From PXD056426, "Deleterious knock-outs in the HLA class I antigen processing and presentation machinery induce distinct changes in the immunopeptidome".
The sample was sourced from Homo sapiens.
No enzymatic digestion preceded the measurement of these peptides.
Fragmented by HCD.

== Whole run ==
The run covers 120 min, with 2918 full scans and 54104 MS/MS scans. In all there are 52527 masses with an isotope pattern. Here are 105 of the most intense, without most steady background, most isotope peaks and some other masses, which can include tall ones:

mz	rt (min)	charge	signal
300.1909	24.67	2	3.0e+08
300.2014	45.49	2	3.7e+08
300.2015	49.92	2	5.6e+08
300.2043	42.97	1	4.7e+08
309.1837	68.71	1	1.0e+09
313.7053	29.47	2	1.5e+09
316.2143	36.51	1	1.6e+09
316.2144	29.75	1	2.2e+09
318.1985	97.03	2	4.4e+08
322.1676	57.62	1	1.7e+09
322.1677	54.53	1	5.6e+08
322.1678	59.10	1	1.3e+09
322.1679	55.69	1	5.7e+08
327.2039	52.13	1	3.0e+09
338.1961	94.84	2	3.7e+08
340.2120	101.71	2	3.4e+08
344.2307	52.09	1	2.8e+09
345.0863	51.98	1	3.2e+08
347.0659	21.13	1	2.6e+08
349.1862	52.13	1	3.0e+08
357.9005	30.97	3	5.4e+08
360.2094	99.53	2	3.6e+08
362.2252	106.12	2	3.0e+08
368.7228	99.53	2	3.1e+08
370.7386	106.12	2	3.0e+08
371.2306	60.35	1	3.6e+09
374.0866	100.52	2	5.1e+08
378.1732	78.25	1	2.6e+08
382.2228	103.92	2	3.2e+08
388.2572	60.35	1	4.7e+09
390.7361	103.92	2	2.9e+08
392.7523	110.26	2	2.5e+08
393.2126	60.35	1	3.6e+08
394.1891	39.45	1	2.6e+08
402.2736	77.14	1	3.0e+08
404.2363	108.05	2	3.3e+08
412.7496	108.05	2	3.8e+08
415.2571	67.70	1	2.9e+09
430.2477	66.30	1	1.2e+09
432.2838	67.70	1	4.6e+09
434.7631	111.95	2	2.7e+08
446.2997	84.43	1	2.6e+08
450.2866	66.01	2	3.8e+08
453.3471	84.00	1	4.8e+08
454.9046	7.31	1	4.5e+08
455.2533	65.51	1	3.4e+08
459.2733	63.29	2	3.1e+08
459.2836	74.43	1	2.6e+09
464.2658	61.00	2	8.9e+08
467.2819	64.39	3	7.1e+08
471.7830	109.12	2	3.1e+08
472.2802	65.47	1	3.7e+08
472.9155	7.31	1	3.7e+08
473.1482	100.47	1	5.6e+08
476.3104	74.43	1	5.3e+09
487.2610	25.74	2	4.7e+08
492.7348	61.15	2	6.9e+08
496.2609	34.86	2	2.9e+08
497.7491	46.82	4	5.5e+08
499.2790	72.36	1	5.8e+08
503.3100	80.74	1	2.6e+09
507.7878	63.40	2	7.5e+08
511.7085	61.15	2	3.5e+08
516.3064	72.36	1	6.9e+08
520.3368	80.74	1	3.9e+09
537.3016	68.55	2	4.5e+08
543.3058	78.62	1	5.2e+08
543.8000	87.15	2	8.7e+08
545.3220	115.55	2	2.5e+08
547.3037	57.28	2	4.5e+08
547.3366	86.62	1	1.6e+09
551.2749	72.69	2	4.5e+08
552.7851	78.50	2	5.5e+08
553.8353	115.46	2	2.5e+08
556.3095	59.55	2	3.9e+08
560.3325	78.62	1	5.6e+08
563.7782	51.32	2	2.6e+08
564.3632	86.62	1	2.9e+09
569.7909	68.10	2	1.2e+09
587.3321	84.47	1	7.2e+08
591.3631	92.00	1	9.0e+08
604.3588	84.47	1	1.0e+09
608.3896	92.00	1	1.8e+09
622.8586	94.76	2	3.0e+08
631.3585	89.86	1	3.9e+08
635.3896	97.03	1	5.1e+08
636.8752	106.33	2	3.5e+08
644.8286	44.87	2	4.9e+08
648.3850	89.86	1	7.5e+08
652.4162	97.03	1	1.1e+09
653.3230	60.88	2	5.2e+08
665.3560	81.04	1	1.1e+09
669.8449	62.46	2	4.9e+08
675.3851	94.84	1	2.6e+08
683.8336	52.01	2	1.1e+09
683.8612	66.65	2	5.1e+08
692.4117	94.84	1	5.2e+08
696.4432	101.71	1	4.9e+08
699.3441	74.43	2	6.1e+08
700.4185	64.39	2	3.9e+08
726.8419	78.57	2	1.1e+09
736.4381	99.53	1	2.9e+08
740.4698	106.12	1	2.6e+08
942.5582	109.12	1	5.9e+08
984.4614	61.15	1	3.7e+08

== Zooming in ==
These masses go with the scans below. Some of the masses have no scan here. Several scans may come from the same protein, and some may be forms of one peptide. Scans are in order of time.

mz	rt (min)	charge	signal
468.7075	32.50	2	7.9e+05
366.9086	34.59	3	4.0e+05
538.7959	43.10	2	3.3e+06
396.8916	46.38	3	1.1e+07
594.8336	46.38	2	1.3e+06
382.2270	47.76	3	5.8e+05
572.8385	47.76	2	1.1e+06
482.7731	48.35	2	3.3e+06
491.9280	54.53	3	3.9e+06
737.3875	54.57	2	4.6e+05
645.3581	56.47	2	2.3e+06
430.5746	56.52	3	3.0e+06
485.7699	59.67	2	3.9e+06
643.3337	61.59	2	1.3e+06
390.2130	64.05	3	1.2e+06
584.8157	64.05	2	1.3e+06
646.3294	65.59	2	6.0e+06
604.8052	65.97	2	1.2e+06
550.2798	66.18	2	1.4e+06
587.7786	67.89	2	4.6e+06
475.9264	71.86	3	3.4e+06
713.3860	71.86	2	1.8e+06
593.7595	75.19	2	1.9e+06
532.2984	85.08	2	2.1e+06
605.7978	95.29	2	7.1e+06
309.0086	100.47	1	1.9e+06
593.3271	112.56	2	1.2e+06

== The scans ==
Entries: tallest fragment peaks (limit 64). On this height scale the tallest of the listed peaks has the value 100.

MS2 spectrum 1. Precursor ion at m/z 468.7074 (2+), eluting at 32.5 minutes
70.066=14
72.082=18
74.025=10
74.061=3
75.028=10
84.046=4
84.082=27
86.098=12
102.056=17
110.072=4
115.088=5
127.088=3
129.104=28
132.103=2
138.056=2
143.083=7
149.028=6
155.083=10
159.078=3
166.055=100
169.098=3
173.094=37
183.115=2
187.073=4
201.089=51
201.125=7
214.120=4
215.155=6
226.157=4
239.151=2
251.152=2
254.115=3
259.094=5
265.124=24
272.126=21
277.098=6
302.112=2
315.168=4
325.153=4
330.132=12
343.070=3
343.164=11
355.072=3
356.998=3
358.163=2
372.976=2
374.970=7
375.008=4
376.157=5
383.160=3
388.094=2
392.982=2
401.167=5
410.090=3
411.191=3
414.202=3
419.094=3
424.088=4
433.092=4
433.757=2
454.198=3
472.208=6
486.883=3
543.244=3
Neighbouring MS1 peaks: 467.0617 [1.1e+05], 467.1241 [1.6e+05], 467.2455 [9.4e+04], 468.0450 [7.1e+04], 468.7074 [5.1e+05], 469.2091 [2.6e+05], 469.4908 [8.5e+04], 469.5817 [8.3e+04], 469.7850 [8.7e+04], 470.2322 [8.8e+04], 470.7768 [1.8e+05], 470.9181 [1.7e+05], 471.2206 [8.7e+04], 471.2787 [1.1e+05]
Fragment annotation: 166.055 y1 +M[Oxidation], 265.124 y2 +V, 201.089 b2 +AE, 272.126 b3 +A, 343.164 b4 +A, 414.202 b5 +A, 543.244 b6 +E, 201.125 y2-CH4SO, 376.157 y3-H2O, 254.115 b3-H2O, 325.153 b4-H2O, 173.094 a2, 315.168 a4, 115.088 int(AA-CO), 143.083 int(AA), 214.120 int(AAA), 259.094 int(EE), 330.132 int(AEE), 358.163 int(EEV), 401.167 int(AAEE), 72.082 immonium V, 84.046 immonium E-H2O, 102.056 immonium E
Likeliest peptide: AEAAAEEVM[Oxidation] [99%]

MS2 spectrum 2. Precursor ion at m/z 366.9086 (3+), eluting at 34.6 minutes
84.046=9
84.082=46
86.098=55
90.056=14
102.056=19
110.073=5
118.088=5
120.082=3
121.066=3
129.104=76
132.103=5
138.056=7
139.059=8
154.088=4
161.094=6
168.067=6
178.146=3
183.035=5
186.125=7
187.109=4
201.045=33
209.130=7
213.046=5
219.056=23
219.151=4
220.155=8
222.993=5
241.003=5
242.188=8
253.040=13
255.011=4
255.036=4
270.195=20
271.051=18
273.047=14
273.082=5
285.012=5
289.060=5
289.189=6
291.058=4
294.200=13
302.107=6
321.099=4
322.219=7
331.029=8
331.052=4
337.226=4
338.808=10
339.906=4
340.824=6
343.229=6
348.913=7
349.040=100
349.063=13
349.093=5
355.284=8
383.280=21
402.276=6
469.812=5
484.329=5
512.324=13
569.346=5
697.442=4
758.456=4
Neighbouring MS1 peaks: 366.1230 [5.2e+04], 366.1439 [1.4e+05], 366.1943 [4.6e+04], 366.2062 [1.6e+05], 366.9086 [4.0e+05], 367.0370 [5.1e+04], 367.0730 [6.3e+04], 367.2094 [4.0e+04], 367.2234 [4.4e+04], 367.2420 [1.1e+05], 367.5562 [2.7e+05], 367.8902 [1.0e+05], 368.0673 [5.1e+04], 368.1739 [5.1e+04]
Fragment annotation: 90.056 y1 +A, 161.094 y2 +A, 289.189 y3 +K, 402.276 y4 +L, 294.200 y6^2 +GK, 270.195 b2 +RL, 383.280 b3 +I, 512.324 b4 +E, 569.346 b5 +G, 697.442 b6 +K, 469.812 b8^2 +LK, 355.284 a3, 484.329 a4, 84.046 immonium E-H2O, 84.082 immonium K-NH3, 86.098 immonium L/I, 102.056 immonium E
Likeliest peptide: RLIEGKLKAA [99%]

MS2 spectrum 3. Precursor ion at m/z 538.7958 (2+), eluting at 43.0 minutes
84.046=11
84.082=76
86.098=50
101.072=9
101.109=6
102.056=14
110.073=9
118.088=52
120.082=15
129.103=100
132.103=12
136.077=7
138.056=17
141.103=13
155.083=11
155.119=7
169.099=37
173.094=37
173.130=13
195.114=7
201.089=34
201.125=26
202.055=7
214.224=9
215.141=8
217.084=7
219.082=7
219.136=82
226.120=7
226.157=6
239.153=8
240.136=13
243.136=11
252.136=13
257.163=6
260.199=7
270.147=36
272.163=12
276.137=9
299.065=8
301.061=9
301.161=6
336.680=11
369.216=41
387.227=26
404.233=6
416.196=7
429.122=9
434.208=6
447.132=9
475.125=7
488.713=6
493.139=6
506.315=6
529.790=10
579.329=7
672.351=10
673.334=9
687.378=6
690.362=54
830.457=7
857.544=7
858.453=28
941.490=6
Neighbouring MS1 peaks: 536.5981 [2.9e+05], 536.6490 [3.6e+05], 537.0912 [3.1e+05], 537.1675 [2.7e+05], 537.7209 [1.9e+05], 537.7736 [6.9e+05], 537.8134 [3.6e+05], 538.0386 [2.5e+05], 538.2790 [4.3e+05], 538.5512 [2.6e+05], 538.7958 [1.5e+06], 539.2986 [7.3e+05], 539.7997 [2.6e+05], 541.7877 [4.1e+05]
Fragment annotation: 118.088 y1 +V, 219.136 y2 +T, 387.227 y4 +PA, 257.163 b2 +KQ, 404.233 b3 +F, 690.362 b6 +QSA, 858.453 b8 +PA, 201.125 y2-H2O, 272.163 y3-H2O, 369.216 y4-H2O, 239.153 b2-H2O, 240.136 b2-NH3, 301.161 b5-H2O^2, 672.351 b6-H2O, 336.680 b6-H2O^2, 941.490 b9-H2O, 101.109 a1, 830.457 a8, 529.790 precursor-H2O^2, 252.136 int(PAT-H2O), 270.147 int(PAT), 434.208 int(FQSA), 84.046 immonium Q-NH3, 84.082 immonium K-NH3, 101.072 immonium Q, 120.082 immonium F
Likeliest peptide: KQFQSAPATV [99%]

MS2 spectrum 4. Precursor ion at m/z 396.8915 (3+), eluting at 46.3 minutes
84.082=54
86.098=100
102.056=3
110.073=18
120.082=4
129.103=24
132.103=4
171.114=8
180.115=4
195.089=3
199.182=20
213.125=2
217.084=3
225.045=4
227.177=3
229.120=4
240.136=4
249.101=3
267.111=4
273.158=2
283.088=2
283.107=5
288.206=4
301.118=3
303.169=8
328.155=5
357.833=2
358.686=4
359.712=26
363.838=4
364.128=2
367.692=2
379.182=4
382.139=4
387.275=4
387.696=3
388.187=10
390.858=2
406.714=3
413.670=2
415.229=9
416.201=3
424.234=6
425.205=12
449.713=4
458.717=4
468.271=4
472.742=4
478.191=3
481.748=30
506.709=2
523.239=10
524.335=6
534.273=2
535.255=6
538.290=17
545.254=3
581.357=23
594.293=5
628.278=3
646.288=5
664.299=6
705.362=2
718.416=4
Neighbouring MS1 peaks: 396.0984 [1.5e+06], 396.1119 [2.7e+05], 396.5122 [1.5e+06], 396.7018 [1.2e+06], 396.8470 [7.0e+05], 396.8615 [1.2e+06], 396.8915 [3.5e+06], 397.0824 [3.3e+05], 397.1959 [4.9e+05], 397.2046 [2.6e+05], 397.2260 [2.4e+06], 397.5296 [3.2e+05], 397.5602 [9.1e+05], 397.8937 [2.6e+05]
Fragment annotation: 132.103 y1 +I, 288.206 y2 +R, 387.275 y3 +V, 524.335 y4 +H, 581.357 y5 +G, 718.416 y6 +H, 359.712 y6^2, 424.234 y7^2 +E, 481.748 y8^2 +D, 538.290 y9^2 +L, 227.177 b2 +LL, 415.229 y7-H2O^2, 472.742 y8-H2O^2, 199.182 a2, 195.089 int(HG), 229.120 int(LD), 249.101 int(EH-H2O), 267.111 int(EH), 364.128 int(DEH-H2O), 382.139 int(DEH), 86.098 immonium L/I, 102.056 immonium E, 110.073 immonium H
Likeliest peptide: LLDEHGHVRI [99%]

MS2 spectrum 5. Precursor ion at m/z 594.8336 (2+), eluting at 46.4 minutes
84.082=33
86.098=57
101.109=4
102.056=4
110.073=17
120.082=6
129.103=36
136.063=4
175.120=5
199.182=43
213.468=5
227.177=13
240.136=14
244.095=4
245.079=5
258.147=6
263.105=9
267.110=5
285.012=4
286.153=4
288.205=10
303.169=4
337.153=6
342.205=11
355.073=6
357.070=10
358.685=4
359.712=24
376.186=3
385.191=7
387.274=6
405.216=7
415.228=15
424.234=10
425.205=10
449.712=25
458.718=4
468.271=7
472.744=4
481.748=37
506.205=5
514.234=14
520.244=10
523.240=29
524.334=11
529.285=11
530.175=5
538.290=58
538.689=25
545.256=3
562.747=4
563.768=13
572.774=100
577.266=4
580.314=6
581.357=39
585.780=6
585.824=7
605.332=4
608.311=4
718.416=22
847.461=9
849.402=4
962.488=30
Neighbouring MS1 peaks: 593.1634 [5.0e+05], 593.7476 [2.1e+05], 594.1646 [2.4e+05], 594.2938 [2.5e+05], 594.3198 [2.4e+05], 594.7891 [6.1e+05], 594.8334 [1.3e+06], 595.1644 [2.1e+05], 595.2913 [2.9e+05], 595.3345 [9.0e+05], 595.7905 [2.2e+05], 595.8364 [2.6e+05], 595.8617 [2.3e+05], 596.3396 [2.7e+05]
Same neutral mass as scan 4, in a different charge state and at about the same time. Recurring here: that scan's y3, y4, y5, y6, y6^2, y7^2, y8^2 and y9^2.
Fragment annotation: 288.205 y2 +RI, 387.274 y3 +V, 524.334 y4 +H, 581.357 y5 +G, 718.416 y6 +H, 359.712 y6^2, 847.461 y7 +E, 424.234 y7^2, 962.488 y8 +D, 481.748 y8^2, 538.290 y9^2 +L, 227.177 b2 +LL, 342.205 b3 +D, 608.311 b5 +EH, 529.285 b9^2, 415.228 y7-H2O^2, 472.744 y8-H2O^2, 199.182 a2, 580.314 a5, 585.824 precursor-H2O^2, 245.079 int(DE), 267.110 int(EH), 86.098 immonium L/I, 102.056 immonium E, 110.073 immonium H
Likeliest peptide: LLDEHGHVRI [99%]

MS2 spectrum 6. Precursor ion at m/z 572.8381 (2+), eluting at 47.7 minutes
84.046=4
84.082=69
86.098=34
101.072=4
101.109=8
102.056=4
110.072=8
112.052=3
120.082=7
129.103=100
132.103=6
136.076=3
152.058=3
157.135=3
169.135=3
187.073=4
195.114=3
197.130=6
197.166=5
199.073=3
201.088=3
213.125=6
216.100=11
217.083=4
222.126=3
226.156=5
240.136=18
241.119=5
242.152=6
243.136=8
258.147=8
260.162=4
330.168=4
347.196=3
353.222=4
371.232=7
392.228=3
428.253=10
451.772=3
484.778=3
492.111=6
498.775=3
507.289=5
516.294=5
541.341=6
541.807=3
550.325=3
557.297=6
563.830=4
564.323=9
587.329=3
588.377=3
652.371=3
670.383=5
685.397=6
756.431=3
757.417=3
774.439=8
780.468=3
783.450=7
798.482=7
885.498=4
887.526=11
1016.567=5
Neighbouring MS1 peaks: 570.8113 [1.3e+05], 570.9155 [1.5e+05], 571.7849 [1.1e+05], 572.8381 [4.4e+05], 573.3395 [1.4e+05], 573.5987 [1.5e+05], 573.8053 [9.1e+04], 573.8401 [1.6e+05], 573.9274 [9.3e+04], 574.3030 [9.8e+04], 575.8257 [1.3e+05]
Fragment annotation: 132.103 y1 +L, 260.162 y2 +Q, 347.196 y3 +S, 588.377 y5 +KI, 774.439 y7 +GE, 887.526 y8 +L, 1016.567 y9 +E, 258.147 b2 +KE, 371.232 b3 +L, 428.253 b4 +G, 557.297 b5 +E, 685.397 b6 +K, 798.482 b7 +I, 507.289 b9^2 +SQ, 242.152 y2-H2O, 243.136 y2-NH3, 330.168 y3-NH3, 756.431 y7-H2O, 757.417 y7-NH3, 240.136 b2-H2O, 241.119 b2-NH3, 353.222 b3-H2O, 780.468 b7-H2O, 498.775 b9-NH3^2, 101.109 a1, 563.830 precursor-H2O^2, 564.323 precursor-NH3^2, 84.046 immonium E-H2O, 84.082 immonium K-NH3, 86.098 immonium L/I, 101.072 immonium Q, 102.056 immonium E
Likeliest peptide: KELGEKISQL [98%]

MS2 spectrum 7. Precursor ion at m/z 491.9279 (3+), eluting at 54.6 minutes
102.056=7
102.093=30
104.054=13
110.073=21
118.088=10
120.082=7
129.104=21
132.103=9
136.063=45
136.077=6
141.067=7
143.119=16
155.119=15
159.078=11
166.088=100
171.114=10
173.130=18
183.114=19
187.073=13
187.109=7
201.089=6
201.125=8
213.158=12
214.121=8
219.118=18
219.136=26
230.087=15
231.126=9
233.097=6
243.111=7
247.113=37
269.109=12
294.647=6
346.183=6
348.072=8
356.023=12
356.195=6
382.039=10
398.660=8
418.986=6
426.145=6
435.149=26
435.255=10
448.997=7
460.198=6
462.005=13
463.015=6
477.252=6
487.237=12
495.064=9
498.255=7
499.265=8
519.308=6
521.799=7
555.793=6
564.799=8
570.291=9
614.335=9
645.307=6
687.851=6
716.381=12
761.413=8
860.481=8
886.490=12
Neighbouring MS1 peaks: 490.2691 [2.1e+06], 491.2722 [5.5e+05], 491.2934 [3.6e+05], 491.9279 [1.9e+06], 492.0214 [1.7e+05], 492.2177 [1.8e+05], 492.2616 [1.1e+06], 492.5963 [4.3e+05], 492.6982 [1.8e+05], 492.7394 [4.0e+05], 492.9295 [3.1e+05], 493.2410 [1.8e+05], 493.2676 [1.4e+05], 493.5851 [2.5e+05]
Fragment annotation: 118.088 y1 +V, 219.136 y2 +T, 487.237 y4 +HM, 716.381 y6 +TK, 886.490 y8 +GL, 564.799 y10^2 +NQ, 614.335 y11^2 +V, 687.851 y12^2 +M[Oxidation], 247.113 b2 +VM[Oxidation], 346.183 b3 +V, 645.307 b6 +NQG, 201.125 y2-H2O, 499.265 y9-NH3^2, 555.793 y10-H2O^2, 183.114 b2-CH4SO, 219.118 a2, 498.255 int(TKHM), 104.054 immonium M, 110.073 immonium H
Likeliest peptide: VM[Oxidation]VNQGLTKHMTV [99%]

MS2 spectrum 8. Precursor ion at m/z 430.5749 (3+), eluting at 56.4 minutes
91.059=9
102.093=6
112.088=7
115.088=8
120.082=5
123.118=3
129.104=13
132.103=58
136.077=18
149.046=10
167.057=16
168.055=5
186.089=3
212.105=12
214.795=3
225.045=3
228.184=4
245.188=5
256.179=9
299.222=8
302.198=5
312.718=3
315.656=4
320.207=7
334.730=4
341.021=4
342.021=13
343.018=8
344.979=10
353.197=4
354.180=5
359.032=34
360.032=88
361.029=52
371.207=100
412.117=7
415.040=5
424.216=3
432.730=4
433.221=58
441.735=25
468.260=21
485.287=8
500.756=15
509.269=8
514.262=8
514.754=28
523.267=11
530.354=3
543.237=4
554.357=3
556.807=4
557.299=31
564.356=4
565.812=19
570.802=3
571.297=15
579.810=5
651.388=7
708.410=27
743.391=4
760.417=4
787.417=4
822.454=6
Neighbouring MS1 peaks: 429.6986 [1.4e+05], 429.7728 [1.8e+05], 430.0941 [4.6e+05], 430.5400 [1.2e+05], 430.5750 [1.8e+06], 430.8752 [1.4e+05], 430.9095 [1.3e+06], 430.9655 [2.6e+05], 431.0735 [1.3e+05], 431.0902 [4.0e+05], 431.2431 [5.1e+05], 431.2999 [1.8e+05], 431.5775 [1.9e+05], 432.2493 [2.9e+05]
Fragment annotation: 132.103 y1 +L, 245.188 y2 +L, 564.356 y4 +RY, 651.388 y5 +S, 708.410 y6 +G, 822.454 y7 +N, 256.179 b2 +RV, 371.207 b3 +D, 468.260 b4 +P, 441.735 b8^2, 523.267 b9^2 +Y, 579.810 b10^2 +L, 120.082 b2-NH3^2, 353.197 b3-H2O, 354.180 b3-NH3, 432.730 b8-H2O^2, 433.221 b8-NH3^2, 514.262 b9-H2O^2, 514.754 b9-NH3^2, 570.802 b10-H2O^2, 571.297 b10-NH3^2, 228.184 a2, 212.105 int(PN), 112.088 immonium R-NH3, 136.077 immonium Y
Likeliest peptide: RVDPNGSRYLL [99%]

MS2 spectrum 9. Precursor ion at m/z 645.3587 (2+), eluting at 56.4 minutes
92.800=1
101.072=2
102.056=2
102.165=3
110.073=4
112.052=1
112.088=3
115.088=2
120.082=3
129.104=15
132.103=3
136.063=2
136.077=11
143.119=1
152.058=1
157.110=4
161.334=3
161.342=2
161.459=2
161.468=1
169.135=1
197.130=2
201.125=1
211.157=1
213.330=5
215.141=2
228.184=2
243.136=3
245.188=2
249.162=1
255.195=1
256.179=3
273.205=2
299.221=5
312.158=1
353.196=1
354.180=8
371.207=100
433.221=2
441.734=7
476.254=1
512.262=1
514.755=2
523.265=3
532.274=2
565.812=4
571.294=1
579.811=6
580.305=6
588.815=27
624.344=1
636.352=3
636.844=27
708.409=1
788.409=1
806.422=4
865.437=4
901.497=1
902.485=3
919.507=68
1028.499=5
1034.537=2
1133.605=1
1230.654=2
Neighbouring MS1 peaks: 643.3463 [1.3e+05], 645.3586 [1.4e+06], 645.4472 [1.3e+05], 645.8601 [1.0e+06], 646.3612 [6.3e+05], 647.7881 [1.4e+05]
Same neutral mass as scan 8, in a different charge state and at about the same time. Recurring here: scan 8's b2, b3, b8^2, b9^2, b10^2, y1, y2 and y6.
Fragment annotation: 132.103 y1 +L, 245.188 y2 +L, 708.409 y6, 919.507 y8 +PN, 1034.537 y9 +D, 1133.605 y10 +V, 256.179 b2 +RV, 371.207 b3 +D, 441.734 b8^2, 523.265 b9^2 +Y, 579.811 b10^2 +L, 901.497 y8-H2O, 902.485 y8-NH3, 353.196 b3-H2O, 354.180 b3-NH3, 865.437 b8-NH3, 433.221 b8-NH3^2, 1028.499 b9-NH3, 514.755 b9-NH3^2, 571.294 b10-NH3^2, 228.184 a2, 636.352 precursor-H2O^2, 636.844 precursor-NH3^2, 312.158 int(VDP), 512.262 int(PNGSR), 112.088 immonium R-NH3, 136.077 immonium Y, 580.305 b10^2 isotope
Likeliest peptide: RVDPNGSRYLL [99%]

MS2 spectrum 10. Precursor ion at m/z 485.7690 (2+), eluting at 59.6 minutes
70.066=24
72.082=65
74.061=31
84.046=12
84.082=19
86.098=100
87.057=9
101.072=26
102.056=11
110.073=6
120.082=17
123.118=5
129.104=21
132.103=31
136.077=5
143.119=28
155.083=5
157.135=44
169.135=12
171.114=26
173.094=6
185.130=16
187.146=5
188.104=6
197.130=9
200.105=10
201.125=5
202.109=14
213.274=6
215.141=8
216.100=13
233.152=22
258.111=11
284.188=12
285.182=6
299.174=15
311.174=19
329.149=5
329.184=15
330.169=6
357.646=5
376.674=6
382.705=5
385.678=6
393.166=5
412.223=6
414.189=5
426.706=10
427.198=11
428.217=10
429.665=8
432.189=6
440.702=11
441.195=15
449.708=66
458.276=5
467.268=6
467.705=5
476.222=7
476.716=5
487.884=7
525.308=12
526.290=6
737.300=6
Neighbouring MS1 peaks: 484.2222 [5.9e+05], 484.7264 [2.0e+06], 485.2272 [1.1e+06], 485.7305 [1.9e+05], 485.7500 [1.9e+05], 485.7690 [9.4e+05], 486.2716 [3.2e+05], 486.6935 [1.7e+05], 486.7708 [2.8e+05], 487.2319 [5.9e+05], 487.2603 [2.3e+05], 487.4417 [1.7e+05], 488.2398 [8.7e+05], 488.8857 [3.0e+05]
Fragment annotation: 132.103 y1 +L, 233.152 y2 +T, 171.114 b2 +VA, 299.174 b3 +Q, 428.217 b4 +E, 215.141 y2-H2O, 329.184 y3-H2O, 330.169 y3-NH3, 525.308 y5-H2O, 526.290 y5-NH3, 143.119 a2, 311.174 int(PVN), 329.149 int(AQE), 412.223 int(PVNT), 70.066 immonium P, 72.082 immonium V, 74.061 immonium T, 84.046 immonium E-H2O, 86.098 immonium L/I, 87.057 immonium N, 101.072 immonium Q, 102.056 immonium E
Likeliest peptide: VAQEPVNTL [99%]

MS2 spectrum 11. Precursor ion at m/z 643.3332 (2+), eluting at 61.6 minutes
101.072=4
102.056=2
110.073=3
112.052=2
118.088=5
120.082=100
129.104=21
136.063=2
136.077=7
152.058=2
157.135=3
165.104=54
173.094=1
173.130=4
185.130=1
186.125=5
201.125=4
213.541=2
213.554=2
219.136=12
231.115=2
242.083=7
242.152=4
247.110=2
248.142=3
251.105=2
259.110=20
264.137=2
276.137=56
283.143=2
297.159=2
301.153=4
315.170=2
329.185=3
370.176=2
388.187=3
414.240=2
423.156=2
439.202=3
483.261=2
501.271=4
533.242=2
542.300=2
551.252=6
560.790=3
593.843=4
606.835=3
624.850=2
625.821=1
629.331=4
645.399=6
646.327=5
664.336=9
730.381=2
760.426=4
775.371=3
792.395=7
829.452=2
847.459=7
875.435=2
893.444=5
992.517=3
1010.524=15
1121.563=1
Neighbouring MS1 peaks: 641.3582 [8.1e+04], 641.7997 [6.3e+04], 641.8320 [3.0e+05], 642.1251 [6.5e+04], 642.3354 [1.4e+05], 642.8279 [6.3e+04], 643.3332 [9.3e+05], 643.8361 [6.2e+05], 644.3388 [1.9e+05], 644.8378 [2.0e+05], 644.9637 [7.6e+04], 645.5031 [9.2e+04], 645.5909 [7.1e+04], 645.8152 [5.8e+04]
Fragment annotation: 118.088 y1 +V, 219.136 y2 +T, 645.399 y6, 760.426 y7 +D, 847.459 y8 +S, 1010.524 y9 +Y, 276.137 b2 +FQ, 439.202 b3 +Y, 201.125 y2-H2O, 329.185 y3-H2O, 829.452 y8-H2O, 992.517 y9-H2O, 1121.563 y10-NH3, 560.790 y10-H2O^2, 259.110 b2-NH3, 248.142 a2, 186.125 int(GK), 242.152 int(LQ), 251.105 int(YS), 301.153 int(DGK), 388.187 int(SDGK), 414.240 int(DGKL), 423.156 int(YSDG), 101.072 immonium Q, 120.082 immonium F, 136.077 immonium Y
Likeliest peptide: FQYSDGKLQTV [99%]

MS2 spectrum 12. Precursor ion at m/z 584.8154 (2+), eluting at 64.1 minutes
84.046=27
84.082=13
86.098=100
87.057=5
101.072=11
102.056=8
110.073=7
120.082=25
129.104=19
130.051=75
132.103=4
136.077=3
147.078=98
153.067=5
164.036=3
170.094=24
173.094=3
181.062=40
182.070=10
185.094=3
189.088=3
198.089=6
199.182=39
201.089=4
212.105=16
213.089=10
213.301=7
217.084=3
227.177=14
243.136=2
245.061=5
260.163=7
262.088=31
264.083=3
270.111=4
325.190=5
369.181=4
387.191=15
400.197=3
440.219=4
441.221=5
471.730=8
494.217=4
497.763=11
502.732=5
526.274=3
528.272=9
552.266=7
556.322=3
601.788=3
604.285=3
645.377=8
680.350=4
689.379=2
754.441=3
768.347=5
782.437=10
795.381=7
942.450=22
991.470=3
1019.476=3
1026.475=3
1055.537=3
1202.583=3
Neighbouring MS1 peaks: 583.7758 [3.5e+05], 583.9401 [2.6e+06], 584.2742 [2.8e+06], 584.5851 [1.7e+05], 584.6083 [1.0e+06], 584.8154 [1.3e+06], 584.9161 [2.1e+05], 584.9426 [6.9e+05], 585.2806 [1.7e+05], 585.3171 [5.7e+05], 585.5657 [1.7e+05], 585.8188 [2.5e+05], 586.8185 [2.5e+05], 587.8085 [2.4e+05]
Fragment annotation: 387.191 y4, 680.350 y6 +RH, 795.381 y7 +D, 942.450 y8 +F, 471.730 y8^2, 1055.537 y9 +L, 528.272 y9^2, 227.177 b2 +LL, 645.377 b5 +FDR, 782.437 b6 +H, 497.763 b8^2 +PD, 526.274 b9^2 +G, 369.181 y4-H2O, 199.182 a2, 754.441 a6, 270.111 int(PDG), 86.098 immonium L/I, 110.073 immonium H, 120.082 immonium F
Likeliest peptide: LLFDRHPDGV [99%]

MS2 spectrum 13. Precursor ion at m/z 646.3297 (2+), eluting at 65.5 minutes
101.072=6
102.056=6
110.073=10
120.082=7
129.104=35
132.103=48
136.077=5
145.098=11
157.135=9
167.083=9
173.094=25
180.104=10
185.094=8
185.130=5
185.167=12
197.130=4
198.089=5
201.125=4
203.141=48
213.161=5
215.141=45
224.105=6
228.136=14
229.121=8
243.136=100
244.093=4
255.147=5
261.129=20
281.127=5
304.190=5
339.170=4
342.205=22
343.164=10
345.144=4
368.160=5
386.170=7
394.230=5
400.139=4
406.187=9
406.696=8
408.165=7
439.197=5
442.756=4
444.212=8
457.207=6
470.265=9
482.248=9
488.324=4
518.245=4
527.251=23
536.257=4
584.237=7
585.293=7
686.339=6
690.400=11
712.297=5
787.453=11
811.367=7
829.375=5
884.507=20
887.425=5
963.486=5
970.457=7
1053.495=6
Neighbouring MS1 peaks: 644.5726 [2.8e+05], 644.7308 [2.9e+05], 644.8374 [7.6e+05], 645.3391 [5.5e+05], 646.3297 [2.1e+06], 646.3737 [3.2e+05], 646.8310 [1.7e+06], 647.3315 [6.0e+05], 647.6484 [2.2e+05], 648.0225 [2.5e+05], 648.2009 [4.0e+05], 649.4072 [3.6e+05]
Fragment annotation: 132.103 y1 +L, 203.141 y2 +A, 304.190 y3 +T, 243.136 b2 +IE, 342.205 b3 +V, 470.265 b4 +Q, 585.293 b5 +D, 686.339 b6 +T, 887.425 b9 +SGG, 185.130 y2-H2O, 970.457 b10-H2O, 215.141 a2, 145.098 int(TA-CO), 173.094 int(TA), 201.125 int(EV-CO), 228.136 int(VQ), 229.121 int(EV), 244.093 int(QD), 343.164 int(VQD), 345.144 int(QDT), 444.212 int(VQDT), 101.072 immonium Q, 102.056 immonium E
Likeliest peptide: IEVQDTSGGTTAL [99%]

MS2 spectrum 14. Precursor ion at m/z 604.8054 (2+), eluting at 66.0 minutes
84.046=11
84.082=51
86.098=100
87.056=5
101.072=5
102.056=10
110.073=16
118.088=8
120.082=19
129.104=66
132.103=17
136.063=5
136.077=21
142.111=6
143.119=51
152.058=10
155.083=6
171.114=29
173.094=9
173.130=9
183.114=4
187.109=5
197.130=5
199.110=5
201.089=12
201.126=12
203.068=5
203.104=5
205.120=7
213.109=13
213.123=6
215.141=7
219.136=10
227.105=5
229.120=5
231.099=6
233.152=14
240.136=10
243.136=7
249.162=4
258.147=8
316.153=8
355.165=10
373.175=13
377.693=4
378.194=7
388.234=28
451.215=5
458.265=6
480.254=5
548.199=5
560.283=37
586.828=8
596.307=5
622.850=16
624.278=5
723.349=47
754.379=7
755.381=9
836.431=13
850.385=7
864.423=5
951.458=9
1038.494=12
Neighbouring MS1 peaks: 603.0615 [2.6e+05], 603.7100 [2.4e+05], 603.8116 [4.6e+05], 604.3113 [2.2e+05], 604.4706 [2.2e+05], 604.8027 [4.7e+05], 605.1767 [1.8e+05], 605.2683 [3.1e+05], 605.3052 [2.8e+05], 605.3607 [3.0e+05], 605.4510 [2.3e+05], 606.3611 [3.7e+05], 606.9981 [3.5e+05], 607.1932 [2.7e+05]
Fragment annotation: 118.088 y1 +V, 388.234 y3 +NR, 560.283 y5 +GD, 723.349 y6 +Y, 836.431 y7 +L, 951.458 y8 +D, 1038.494 y9 +S, 171.114 b2 +GL, 258.147 b3 +S, 373.175 b4 +D, 240.136 b3-H2O, 355.165 b4-H2O, 143.119 a2, 173.130 int(LS-CO), 183.114 int(LS-H2O), 201.126 int(LS), 203.068 int(SD), 229.120 int(DL), 316.153 int(LSD), 86.098 immonium L/I, 87.056 immonium N, 136.077 immonium Y
Likeliest peptide: GLSDLYGDNRV [99%]

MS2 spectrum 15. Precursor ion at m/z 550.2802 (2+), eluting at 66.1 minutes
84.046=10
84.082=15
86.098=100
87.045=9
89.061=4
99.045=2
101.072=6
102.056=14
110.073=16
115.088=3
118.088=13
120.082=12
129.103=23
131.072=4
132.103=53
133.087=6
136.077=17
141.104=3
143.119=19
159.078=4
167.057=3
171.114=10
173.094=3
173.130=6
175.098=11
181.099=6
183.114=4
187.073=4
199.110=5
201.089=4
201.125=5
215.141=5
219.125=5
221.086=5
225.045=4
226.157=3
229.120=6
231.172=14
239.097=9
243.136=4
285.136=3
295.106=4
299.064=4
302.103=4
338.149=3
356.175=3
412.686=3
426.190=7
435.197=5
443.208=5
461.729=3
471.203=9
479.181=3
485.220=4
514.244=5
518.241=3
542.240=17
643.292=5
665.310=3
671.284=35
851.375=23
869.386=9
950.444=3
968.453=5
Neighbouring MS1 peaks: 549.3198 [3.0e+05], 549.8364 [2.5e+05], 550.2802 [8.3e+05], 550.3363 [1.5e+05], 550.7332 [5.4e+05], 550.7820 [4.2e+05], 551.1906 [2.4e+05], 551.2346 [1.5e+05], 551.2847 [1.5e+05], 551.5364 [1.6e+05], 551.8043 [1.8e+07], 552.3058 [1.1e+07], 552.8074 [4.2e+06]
Fragment annotation: 132.103 y1 +I, 231.172 y2 +V, 187.073 b2 +GE, 471.203 b4 +FH, 542.240 b5 +A, 671.284 b6 +E, 869.386 b8 +PT, 435.197 b8^2, 968.453 b9 +V, 851.375 b8-H2O, 426.190 b8-H2O^2, 950.444 b9-H2O, 159.078 a2, 443.208 a4, 514.244 a5, 643.292 a6, 171.114 int(PT-CO), 173.094 int(AE-CO), 173.130 int(TV-CO), 181.099 int(PT-H2O), 183.114 int(TV-H2O), 199.110 int(PT), 201.089 int(AE), 201.125 int(TV), 285.136 int(FH), 338.149 int(HAE), 356.175 int(FHA), 485.220 int(EFHA), 84.046 immonium E-H2O, 86.098 immonium L/I, 102.056 immonium E, 110.073 immonium H, 120.082 immonium F
Likeliest peptide: GEFHAEPTVI [99%]

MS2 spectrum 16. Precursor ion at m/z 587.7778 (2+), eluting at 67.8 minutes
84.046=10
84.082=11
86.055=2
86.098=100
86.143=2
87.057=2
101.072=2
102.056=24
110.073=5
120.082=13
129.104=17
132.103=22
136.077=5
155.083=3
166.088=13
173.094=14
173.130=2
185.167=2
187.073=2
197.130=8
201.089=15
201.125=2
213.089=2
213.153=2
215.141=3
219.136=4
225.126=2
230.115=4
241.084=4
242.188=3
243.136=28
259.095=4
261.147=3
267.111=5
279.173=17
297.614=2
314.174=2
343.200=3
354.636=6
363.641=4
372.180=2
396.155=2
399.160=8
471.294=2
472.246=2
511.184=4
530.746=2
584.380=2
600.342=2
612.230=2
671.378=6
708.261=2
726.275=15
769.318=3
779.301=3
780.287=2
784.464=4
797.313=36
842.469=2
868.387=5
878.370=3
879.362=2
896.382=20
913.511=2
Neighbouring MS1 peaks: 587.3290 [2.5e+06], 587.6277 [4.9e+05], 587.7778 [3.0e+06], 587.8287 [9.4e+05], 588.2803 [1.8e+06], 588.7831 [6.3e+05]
Fragment annotation: 166.088 y1 +F, 279.173 y2 +I, 267.111 b2 +HE, 396.155 b3 +E, 511.184 b4 +D, 612.230 b5 +T, 726.275 b6 +N, 363.641 b6^2, 797.313 b7 +A, 399.160 b7^2, 896.382 b8 +V, 297.614 b5-H2O^2, 708.261 b6-H2O, 354.636 b6-H2O^2, 779.301 b7-H2O, 780.287 b7-NH3, 878.370 b8-H2O, 879.362 b8-NH3, 769.318 a7, 868.387 a8, 241.084 int(EE-H2O), 259.095 int(EE), 84.046 immonium E-H2O, 86.098 immonium L/I, 87.057 immonium N, 102.056 immonium E, 110.073 immonium H, 120.082 immonium F
Likeliest peptide: HEEDTNAVIF [99%]
Probable second peptide in the scan: AELKTQIEEL/2 at m/z 587.33, with 132.103 y1, 201.089 b2, 261.147 y2, 314.174 b3, 671.378 b6, 784.464 b7, 913.511 b8

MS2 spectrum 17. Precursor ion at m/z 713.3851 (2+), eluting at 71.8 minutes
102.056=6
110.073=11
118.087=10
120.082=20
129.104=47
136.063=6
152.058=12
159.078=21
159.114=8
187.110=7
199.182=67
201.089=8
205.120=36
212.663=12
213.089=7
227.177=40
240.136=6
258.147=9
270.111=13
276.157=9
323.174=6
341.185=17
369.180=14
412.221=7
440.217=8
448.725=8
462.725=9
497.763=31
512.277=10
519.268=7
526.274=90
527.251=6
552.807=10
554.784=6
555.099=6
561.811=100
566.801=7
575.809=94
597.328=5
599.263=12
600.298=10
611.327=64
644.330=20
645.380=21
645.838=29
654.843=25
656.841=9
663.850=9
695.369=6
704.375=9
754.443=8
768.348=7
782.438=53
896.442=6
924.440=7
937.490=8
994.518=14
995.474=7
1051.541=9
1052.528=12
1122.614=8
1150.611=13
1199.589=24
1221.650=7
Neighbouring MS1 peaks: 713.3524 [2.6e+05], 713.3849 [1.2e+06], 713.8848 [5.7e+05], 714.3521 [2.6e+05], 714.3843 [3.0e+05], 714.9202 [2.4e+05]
Compared with scan 12, this peptide measures about 257.14 Da heavier. The peaks in common include that scan's b2, b5, b6, b8^2 and b9^2. Shifted by that mass, divided by the ion's charge: scan 12's y4 to 644.330 (y7 here), y6 to 937.490 (y9 here), y7 to 1052.528 (y10 here), y8 to 1199.589 (y11 here), y8^2 to 600.298 (y11^2 here).
Fragment annotation: 118.087 y1 +V, 205.120 y2 +S, 276.157 y3 +A, 644.330 y7, 937.490 y9 +RH, 1052.528 y10 +D, 1199.589 y11 +F, 600.298 y11^2, 656.841 y12^2 +L, 227.177 b2 +LL, 645.380 b5 +FDR, 782.438 b6 +H, 994.518 b8 +PD, 497.763 b8^2, 1051.541 b9 +G, 526.274 b9^2, 1150.611 b10 +V, 575.809 b10^2, 1221.650 b11 +A, 611.327 b11^2, 654.843 b12^2 +S, 187.110 y2-H2O, 258.147 y3-H2O, 566.801 b10-H2O^2, 645.838 b12-H2O^2, 199.182 a2, 754.443 a6, 1122.614 a10, 704.375 precursor-H2O^2, 159.078 int(AS), 213.089 int(PD), 270.111 int(PDG), 369.180 int(PDGV), 440.217 int(PDGVA), 527.251 int(PDGVAS), 110.073 immonium H, 120.082 immonium F
Likeliest peptide: LLFDRHPDGVASV [99%]

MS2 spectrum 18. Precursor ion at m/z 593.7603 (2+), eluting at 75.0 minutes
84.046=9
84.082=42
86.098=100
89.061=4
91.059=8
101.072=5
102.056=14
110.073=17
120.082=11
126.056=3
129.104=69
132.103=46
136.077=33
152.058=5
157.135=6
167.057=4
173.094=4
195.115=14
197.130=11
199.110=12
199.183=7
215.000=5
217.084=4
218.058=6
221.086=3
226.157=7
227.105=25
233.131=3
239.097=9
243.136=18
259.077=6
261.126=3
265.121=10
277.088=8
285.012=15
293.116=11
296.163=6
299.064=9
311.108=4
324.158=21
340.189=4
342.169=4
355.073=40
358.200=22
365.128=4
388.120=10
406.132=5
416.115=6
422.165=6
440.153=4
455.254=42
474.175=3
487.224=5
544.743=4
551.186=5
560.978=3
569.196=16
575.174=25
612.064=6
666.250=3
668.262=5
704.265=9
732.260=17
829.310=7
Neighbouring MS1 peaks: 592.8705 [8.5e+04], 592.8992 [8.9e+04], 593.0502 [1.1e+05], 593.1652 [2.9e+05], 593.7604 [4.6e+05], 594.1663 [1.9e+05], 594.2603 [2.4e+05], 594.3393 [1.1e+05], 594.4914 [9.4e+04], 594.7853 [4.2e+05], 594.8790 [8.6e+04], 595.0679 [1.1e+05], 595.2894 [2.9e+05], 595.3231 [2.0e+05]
Fragment annotation: 132.103 y1 +I, 358.200 y3 +PE, 455.254 y4 +P, 293.116 b2 +YE, 569.196 b4 +EM[Oxidation], 732.260 b5 +Y, 829.310 b6 +P, 243.136 y2-H2O, 340.189 y3-H2O, 551.186 b4-H2O, 668.262 b5-CH4SO, 265.121 a2, 704.265 a5, 324.158 int(PPE), 388.120 int(EEM[Oxidation]-H2O), 406.132 int(EEM[Oxidation]), 440.153 int(EM[Oxidation]Y), 487.224 int(YPPE), 84.046 immonium E-H2O, 86.098 immonium L/I, 102.056 immonium E, 136.077 immonium Y
Likeliest peptide: YEEM[Oxidation]YPPEI [99%]

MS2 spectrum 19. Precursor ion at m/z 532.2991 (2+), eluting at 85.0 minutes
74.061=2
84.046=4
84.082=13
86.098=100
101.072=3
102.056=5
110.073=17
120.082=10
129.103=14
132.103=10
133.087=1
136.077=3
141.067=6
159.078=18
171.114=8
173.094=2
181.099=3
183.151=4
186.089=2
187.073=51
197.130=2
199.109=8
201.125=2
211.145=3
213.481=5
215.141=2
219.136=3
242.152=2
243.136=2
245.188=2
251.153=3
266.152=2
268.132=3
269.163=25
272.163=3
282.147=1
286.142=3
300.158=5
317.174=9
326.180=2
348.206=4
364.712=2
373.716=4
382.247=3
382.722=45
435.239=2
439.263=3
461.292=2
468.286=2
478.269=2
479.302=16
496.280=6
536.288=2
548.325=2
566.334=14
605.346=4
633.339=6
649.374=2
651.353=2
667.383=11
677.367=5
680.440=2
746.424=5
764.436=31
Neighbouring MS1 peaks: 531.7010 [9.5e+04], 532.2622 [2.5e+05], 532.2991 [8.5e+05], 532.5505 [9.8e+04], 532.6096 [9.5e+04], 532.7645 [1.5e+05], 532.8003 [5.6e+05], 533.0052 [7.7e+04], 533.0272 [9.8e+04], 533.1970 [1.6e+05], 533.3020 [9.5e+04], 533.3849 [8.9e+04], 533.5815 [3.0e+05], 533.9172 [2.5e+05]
Fragment annotation: 132.103 y1 +L, 269.163 y2 +H, 382.247 y3 +L, 479.302 y4 +P, 566.334 y5 +S, 667.383 y6 +T, 764.436 y7 +P, 382.722 y7^2, 439.263 y8^2 +L, 187.073 b2 +GE, 300.158 b3 +L, 251.153 y2-H2O, 461.292 y4-H2O, 548.325 y5-H2O, 649.374 y6-H2O, 746.424 y7-H2O, 373.716 y7-H2O^2, 282.147 b3-H2O, 159.078 a2, 272.163 a3, 171.114 int(PT-CO), 181.099 int(PT-H2O), 183.151 int(LP-CO), 199.109 int(PT), 211.145 int(LP), 215.141 int(EL-CO), 243.136 int(EL), 268.132 int(PTS-H2O), 286.142 int(PTS), 348.206 int(PLH), 435.239 int(SPLH), 496.280 int(PTSPL), 633.339 int(PTSPLH), 74.061 immonium T, 84.046 immonium E-H2O, 86.098 immonium L/I, 102.056 immonium E, 110.073 immonium H
Likeliest peptide: GELPTSPLHL [99%]

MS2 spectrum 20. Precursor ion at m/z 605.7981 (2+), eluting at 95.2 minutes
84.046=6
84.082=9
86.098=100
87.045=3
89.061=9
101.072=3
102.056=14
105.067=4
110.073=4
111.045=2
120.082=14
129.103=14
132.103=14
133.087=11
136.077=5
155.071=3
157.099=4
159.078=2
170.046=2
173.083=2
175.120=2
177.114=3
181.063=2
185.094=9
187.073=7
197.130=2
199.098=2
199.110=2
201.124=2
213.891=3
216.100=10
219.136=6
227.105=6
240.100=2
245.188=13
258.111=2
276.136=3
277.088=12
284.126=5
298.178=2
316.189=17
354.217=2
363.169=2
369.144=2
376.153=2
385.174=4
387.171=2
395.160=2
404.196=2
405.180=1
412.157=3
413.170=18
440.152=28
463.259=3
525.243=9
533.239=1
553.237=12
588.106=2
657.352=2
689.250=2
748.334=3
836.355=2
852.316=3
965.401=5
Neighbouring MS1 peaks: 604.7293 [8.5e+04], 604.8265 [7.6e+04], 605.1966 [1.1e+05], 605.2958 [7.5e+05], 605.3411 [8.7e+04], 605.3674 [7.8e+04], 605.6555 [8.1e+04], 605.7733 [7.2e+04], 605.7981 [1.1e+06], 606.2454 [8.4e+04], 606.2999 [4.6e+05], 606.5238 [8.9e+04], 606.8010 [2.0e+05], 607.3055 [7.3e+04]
Fragment annotation: 132.103 y1 +L, 219.136 y2 +S, 316.189 y3 +P, 463.259 y4 +F, 216.100 b2 +SQ, 363.169 b3 +F, 748.334 b6 +QQE, 201.124 y2-H2O, 298.178 y3-H2O, 387.171 int(QEF-H2O), 404.196 int(QFQ), 405.180 int(QEF), 533.239 int(FQQE), 84.046 immonium E-H2O, 86.098 immonium L/I, 101.072 immonium Q, 102.056 immonium E, 120.082 immonium F
Likeliest peptide: SQFQQEFPSL [99%]
Probable second peptide in the scan: M[Oxidation]EYIPEGEIL/2 at m/z 605.30, with 245.188 y2, 277.088 b2, 440.152 b3, 553.237 b4, 657.352 y6, 836.355 b7, 965.401 b8

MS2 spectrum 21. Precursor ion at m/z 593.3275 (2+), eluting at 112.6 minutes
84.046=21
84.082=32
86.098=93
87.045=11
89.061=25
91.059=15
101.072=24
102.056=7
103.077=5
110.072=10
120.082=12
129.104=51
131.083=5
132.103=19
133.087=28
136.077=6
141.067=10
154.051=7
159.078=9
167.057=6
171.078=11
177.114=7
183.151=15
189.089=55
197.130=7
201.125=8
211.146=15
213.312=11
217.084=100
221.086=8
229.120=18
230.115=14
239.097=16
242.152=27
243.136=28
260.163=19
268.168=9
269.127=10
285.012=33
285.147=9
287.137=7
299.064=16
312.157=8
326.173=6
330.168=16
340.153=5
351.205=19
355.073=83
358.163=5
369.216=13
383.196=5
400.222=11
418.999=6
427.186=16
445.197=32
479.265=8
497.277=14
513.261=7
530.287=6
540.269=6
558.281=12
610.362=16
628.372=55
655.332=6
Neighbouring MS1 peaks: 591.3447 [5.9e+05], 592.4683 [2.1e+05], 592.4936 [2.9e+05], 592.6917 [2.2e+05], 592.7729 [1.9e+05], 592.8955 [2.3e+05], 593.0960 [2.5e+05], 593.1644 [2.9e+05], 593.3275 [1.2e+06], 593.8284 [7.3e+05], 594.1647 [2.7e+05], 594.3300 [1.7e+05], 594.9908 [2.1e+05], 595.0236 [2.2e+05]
Fragment annotation: 132.103 y1 +L, 260.163 y2 +Q, 628.372 y6, 217.084 b2 +SE, 330.168 b3 +L, 445.197 b4 +D, 558.281 b5 +L, 655.332 b6 +P, 242.152 y2-H2O, 243.136 y2-NH3, 400.222 y4-H2O, 610.362 y6-H2O, 312.157 b3-H2O, 427.186 b4-H2O, 540.269 b5-H2O, 189.089 a2, 530.287 a5, 131.083 int(GT-CO), 141.067 int(GT-H2O), 159.078 int(GT), 183.151 int(LP-CO), 201.125 int(LD-CO), 211.146 int(LP), 229.120 int(LD), 230.115 int(TQ), 268.168 int(PLG), 269.127 int(GTQ-H2O), 287.137 int(GTQ), 326.173 int(DLP), 340.153 int(ELD-H2O), 358.163 int(ELD), 369.216 int(PLGT), 497.277 int(PLGTQ), 84.046 immonium E-H2O, 86.098 immonium L/I, 101.072 immonium Q, 102.056 immonium E
Likeliest peptide: SELDLPLGTQL [99%]

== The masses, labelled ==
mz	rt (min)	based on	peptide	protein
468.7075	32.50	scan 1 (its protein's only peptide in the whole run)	AEAAAEEVM[Oxidation]	NAP1L5 (rests on one peptide)
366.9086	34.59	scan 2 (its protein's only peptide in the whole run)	RLIEGKLKAA	CCDC183 (rests on one peptide)
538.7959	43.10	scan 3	KQFQSAPATV	PRRC2C
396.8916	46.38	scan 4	LLDEHGHVRI	GRK2
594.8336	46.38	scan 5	LLDEHGHVRI	GRK2
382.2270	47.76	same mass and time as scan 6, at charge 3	KELGEKISQL	RBM27
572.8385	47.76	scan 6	KELGEKISQL	RBM27
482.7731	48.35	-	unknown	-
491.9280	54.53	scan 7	VM[Oxidation]VNQGLTKHMTV	CCNB1
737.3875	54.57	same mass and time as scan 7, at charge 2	VM[Oxidation]VNQGLTKHMTV	CCNB1
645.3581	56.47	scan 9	RVDPNGSRYLL	DDB1
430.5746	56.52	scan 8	RVDPNGSRYLL	DDB1
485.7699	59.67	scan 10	VAQEPVNTL	PRRC2C
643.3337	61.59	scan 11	FQYSDGKLQTV	DDB1
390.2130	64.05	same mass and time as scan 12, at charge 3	LLFDRHPDGV	HTATSF1
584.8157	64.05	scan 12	LLFDRHPDGV	HTATSF1
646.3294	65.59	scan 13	IEVQDTSGGTTAL	DDB1
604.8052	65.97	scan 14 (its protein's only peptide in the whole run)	GLSDLYGDNRV	SUFU (rests on one peptide)
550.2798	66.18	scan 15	GEFHAEPTVI	SYNM
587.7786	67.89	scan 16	HEEDTNAVIF	ORC2
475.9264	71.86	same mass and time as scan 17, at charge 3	LLFDRHPDGVASV	HTATSF1
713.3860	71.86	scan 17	LLFDRHPDGVASV	HTATSF1
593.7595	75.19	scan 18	YEEM[Oxidation]YPPEI	CCNB1
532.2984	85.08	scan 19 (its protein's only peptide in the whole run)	GELPTSPLHL	L3MBTL2 (rests on one peptide)
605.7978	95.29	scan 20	SQFQQEFPSL	PRRC2C
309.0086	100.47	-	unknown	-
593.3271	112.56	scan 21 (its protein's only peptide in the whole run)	SELDLPLGTQL	CDCA3 (rests on one peptide)

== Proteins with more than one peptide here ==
- Scans 3, 10 and 20: 3 peptides of Protein PRRC2C (PRRC2C, Q9Y520). These scans cover residues 137-146, 1464-1472 and 2709-2718 of its 2896 residues.
- Scans 7 and 18: 2 peptides of G2/mitotic-specific cyclin-B1 (CCNB1, P14635). These scans cover residues 258-266 and 388-400 of its 433 residues.
- Scans 8, 9, 11 and 13: 3 peptides of DNA damage-binding protein 1 (DDB1, Q16531). These scans cover residues 263-273, 740-752 and 851-861 of its 1140 residues.
- Scans 12 and 17: 2 peptides of 17S U2 SnRNP complex component HTATSF1 (HTATSF1, O43719). These scans cover residues 305-317 of its 755 residues.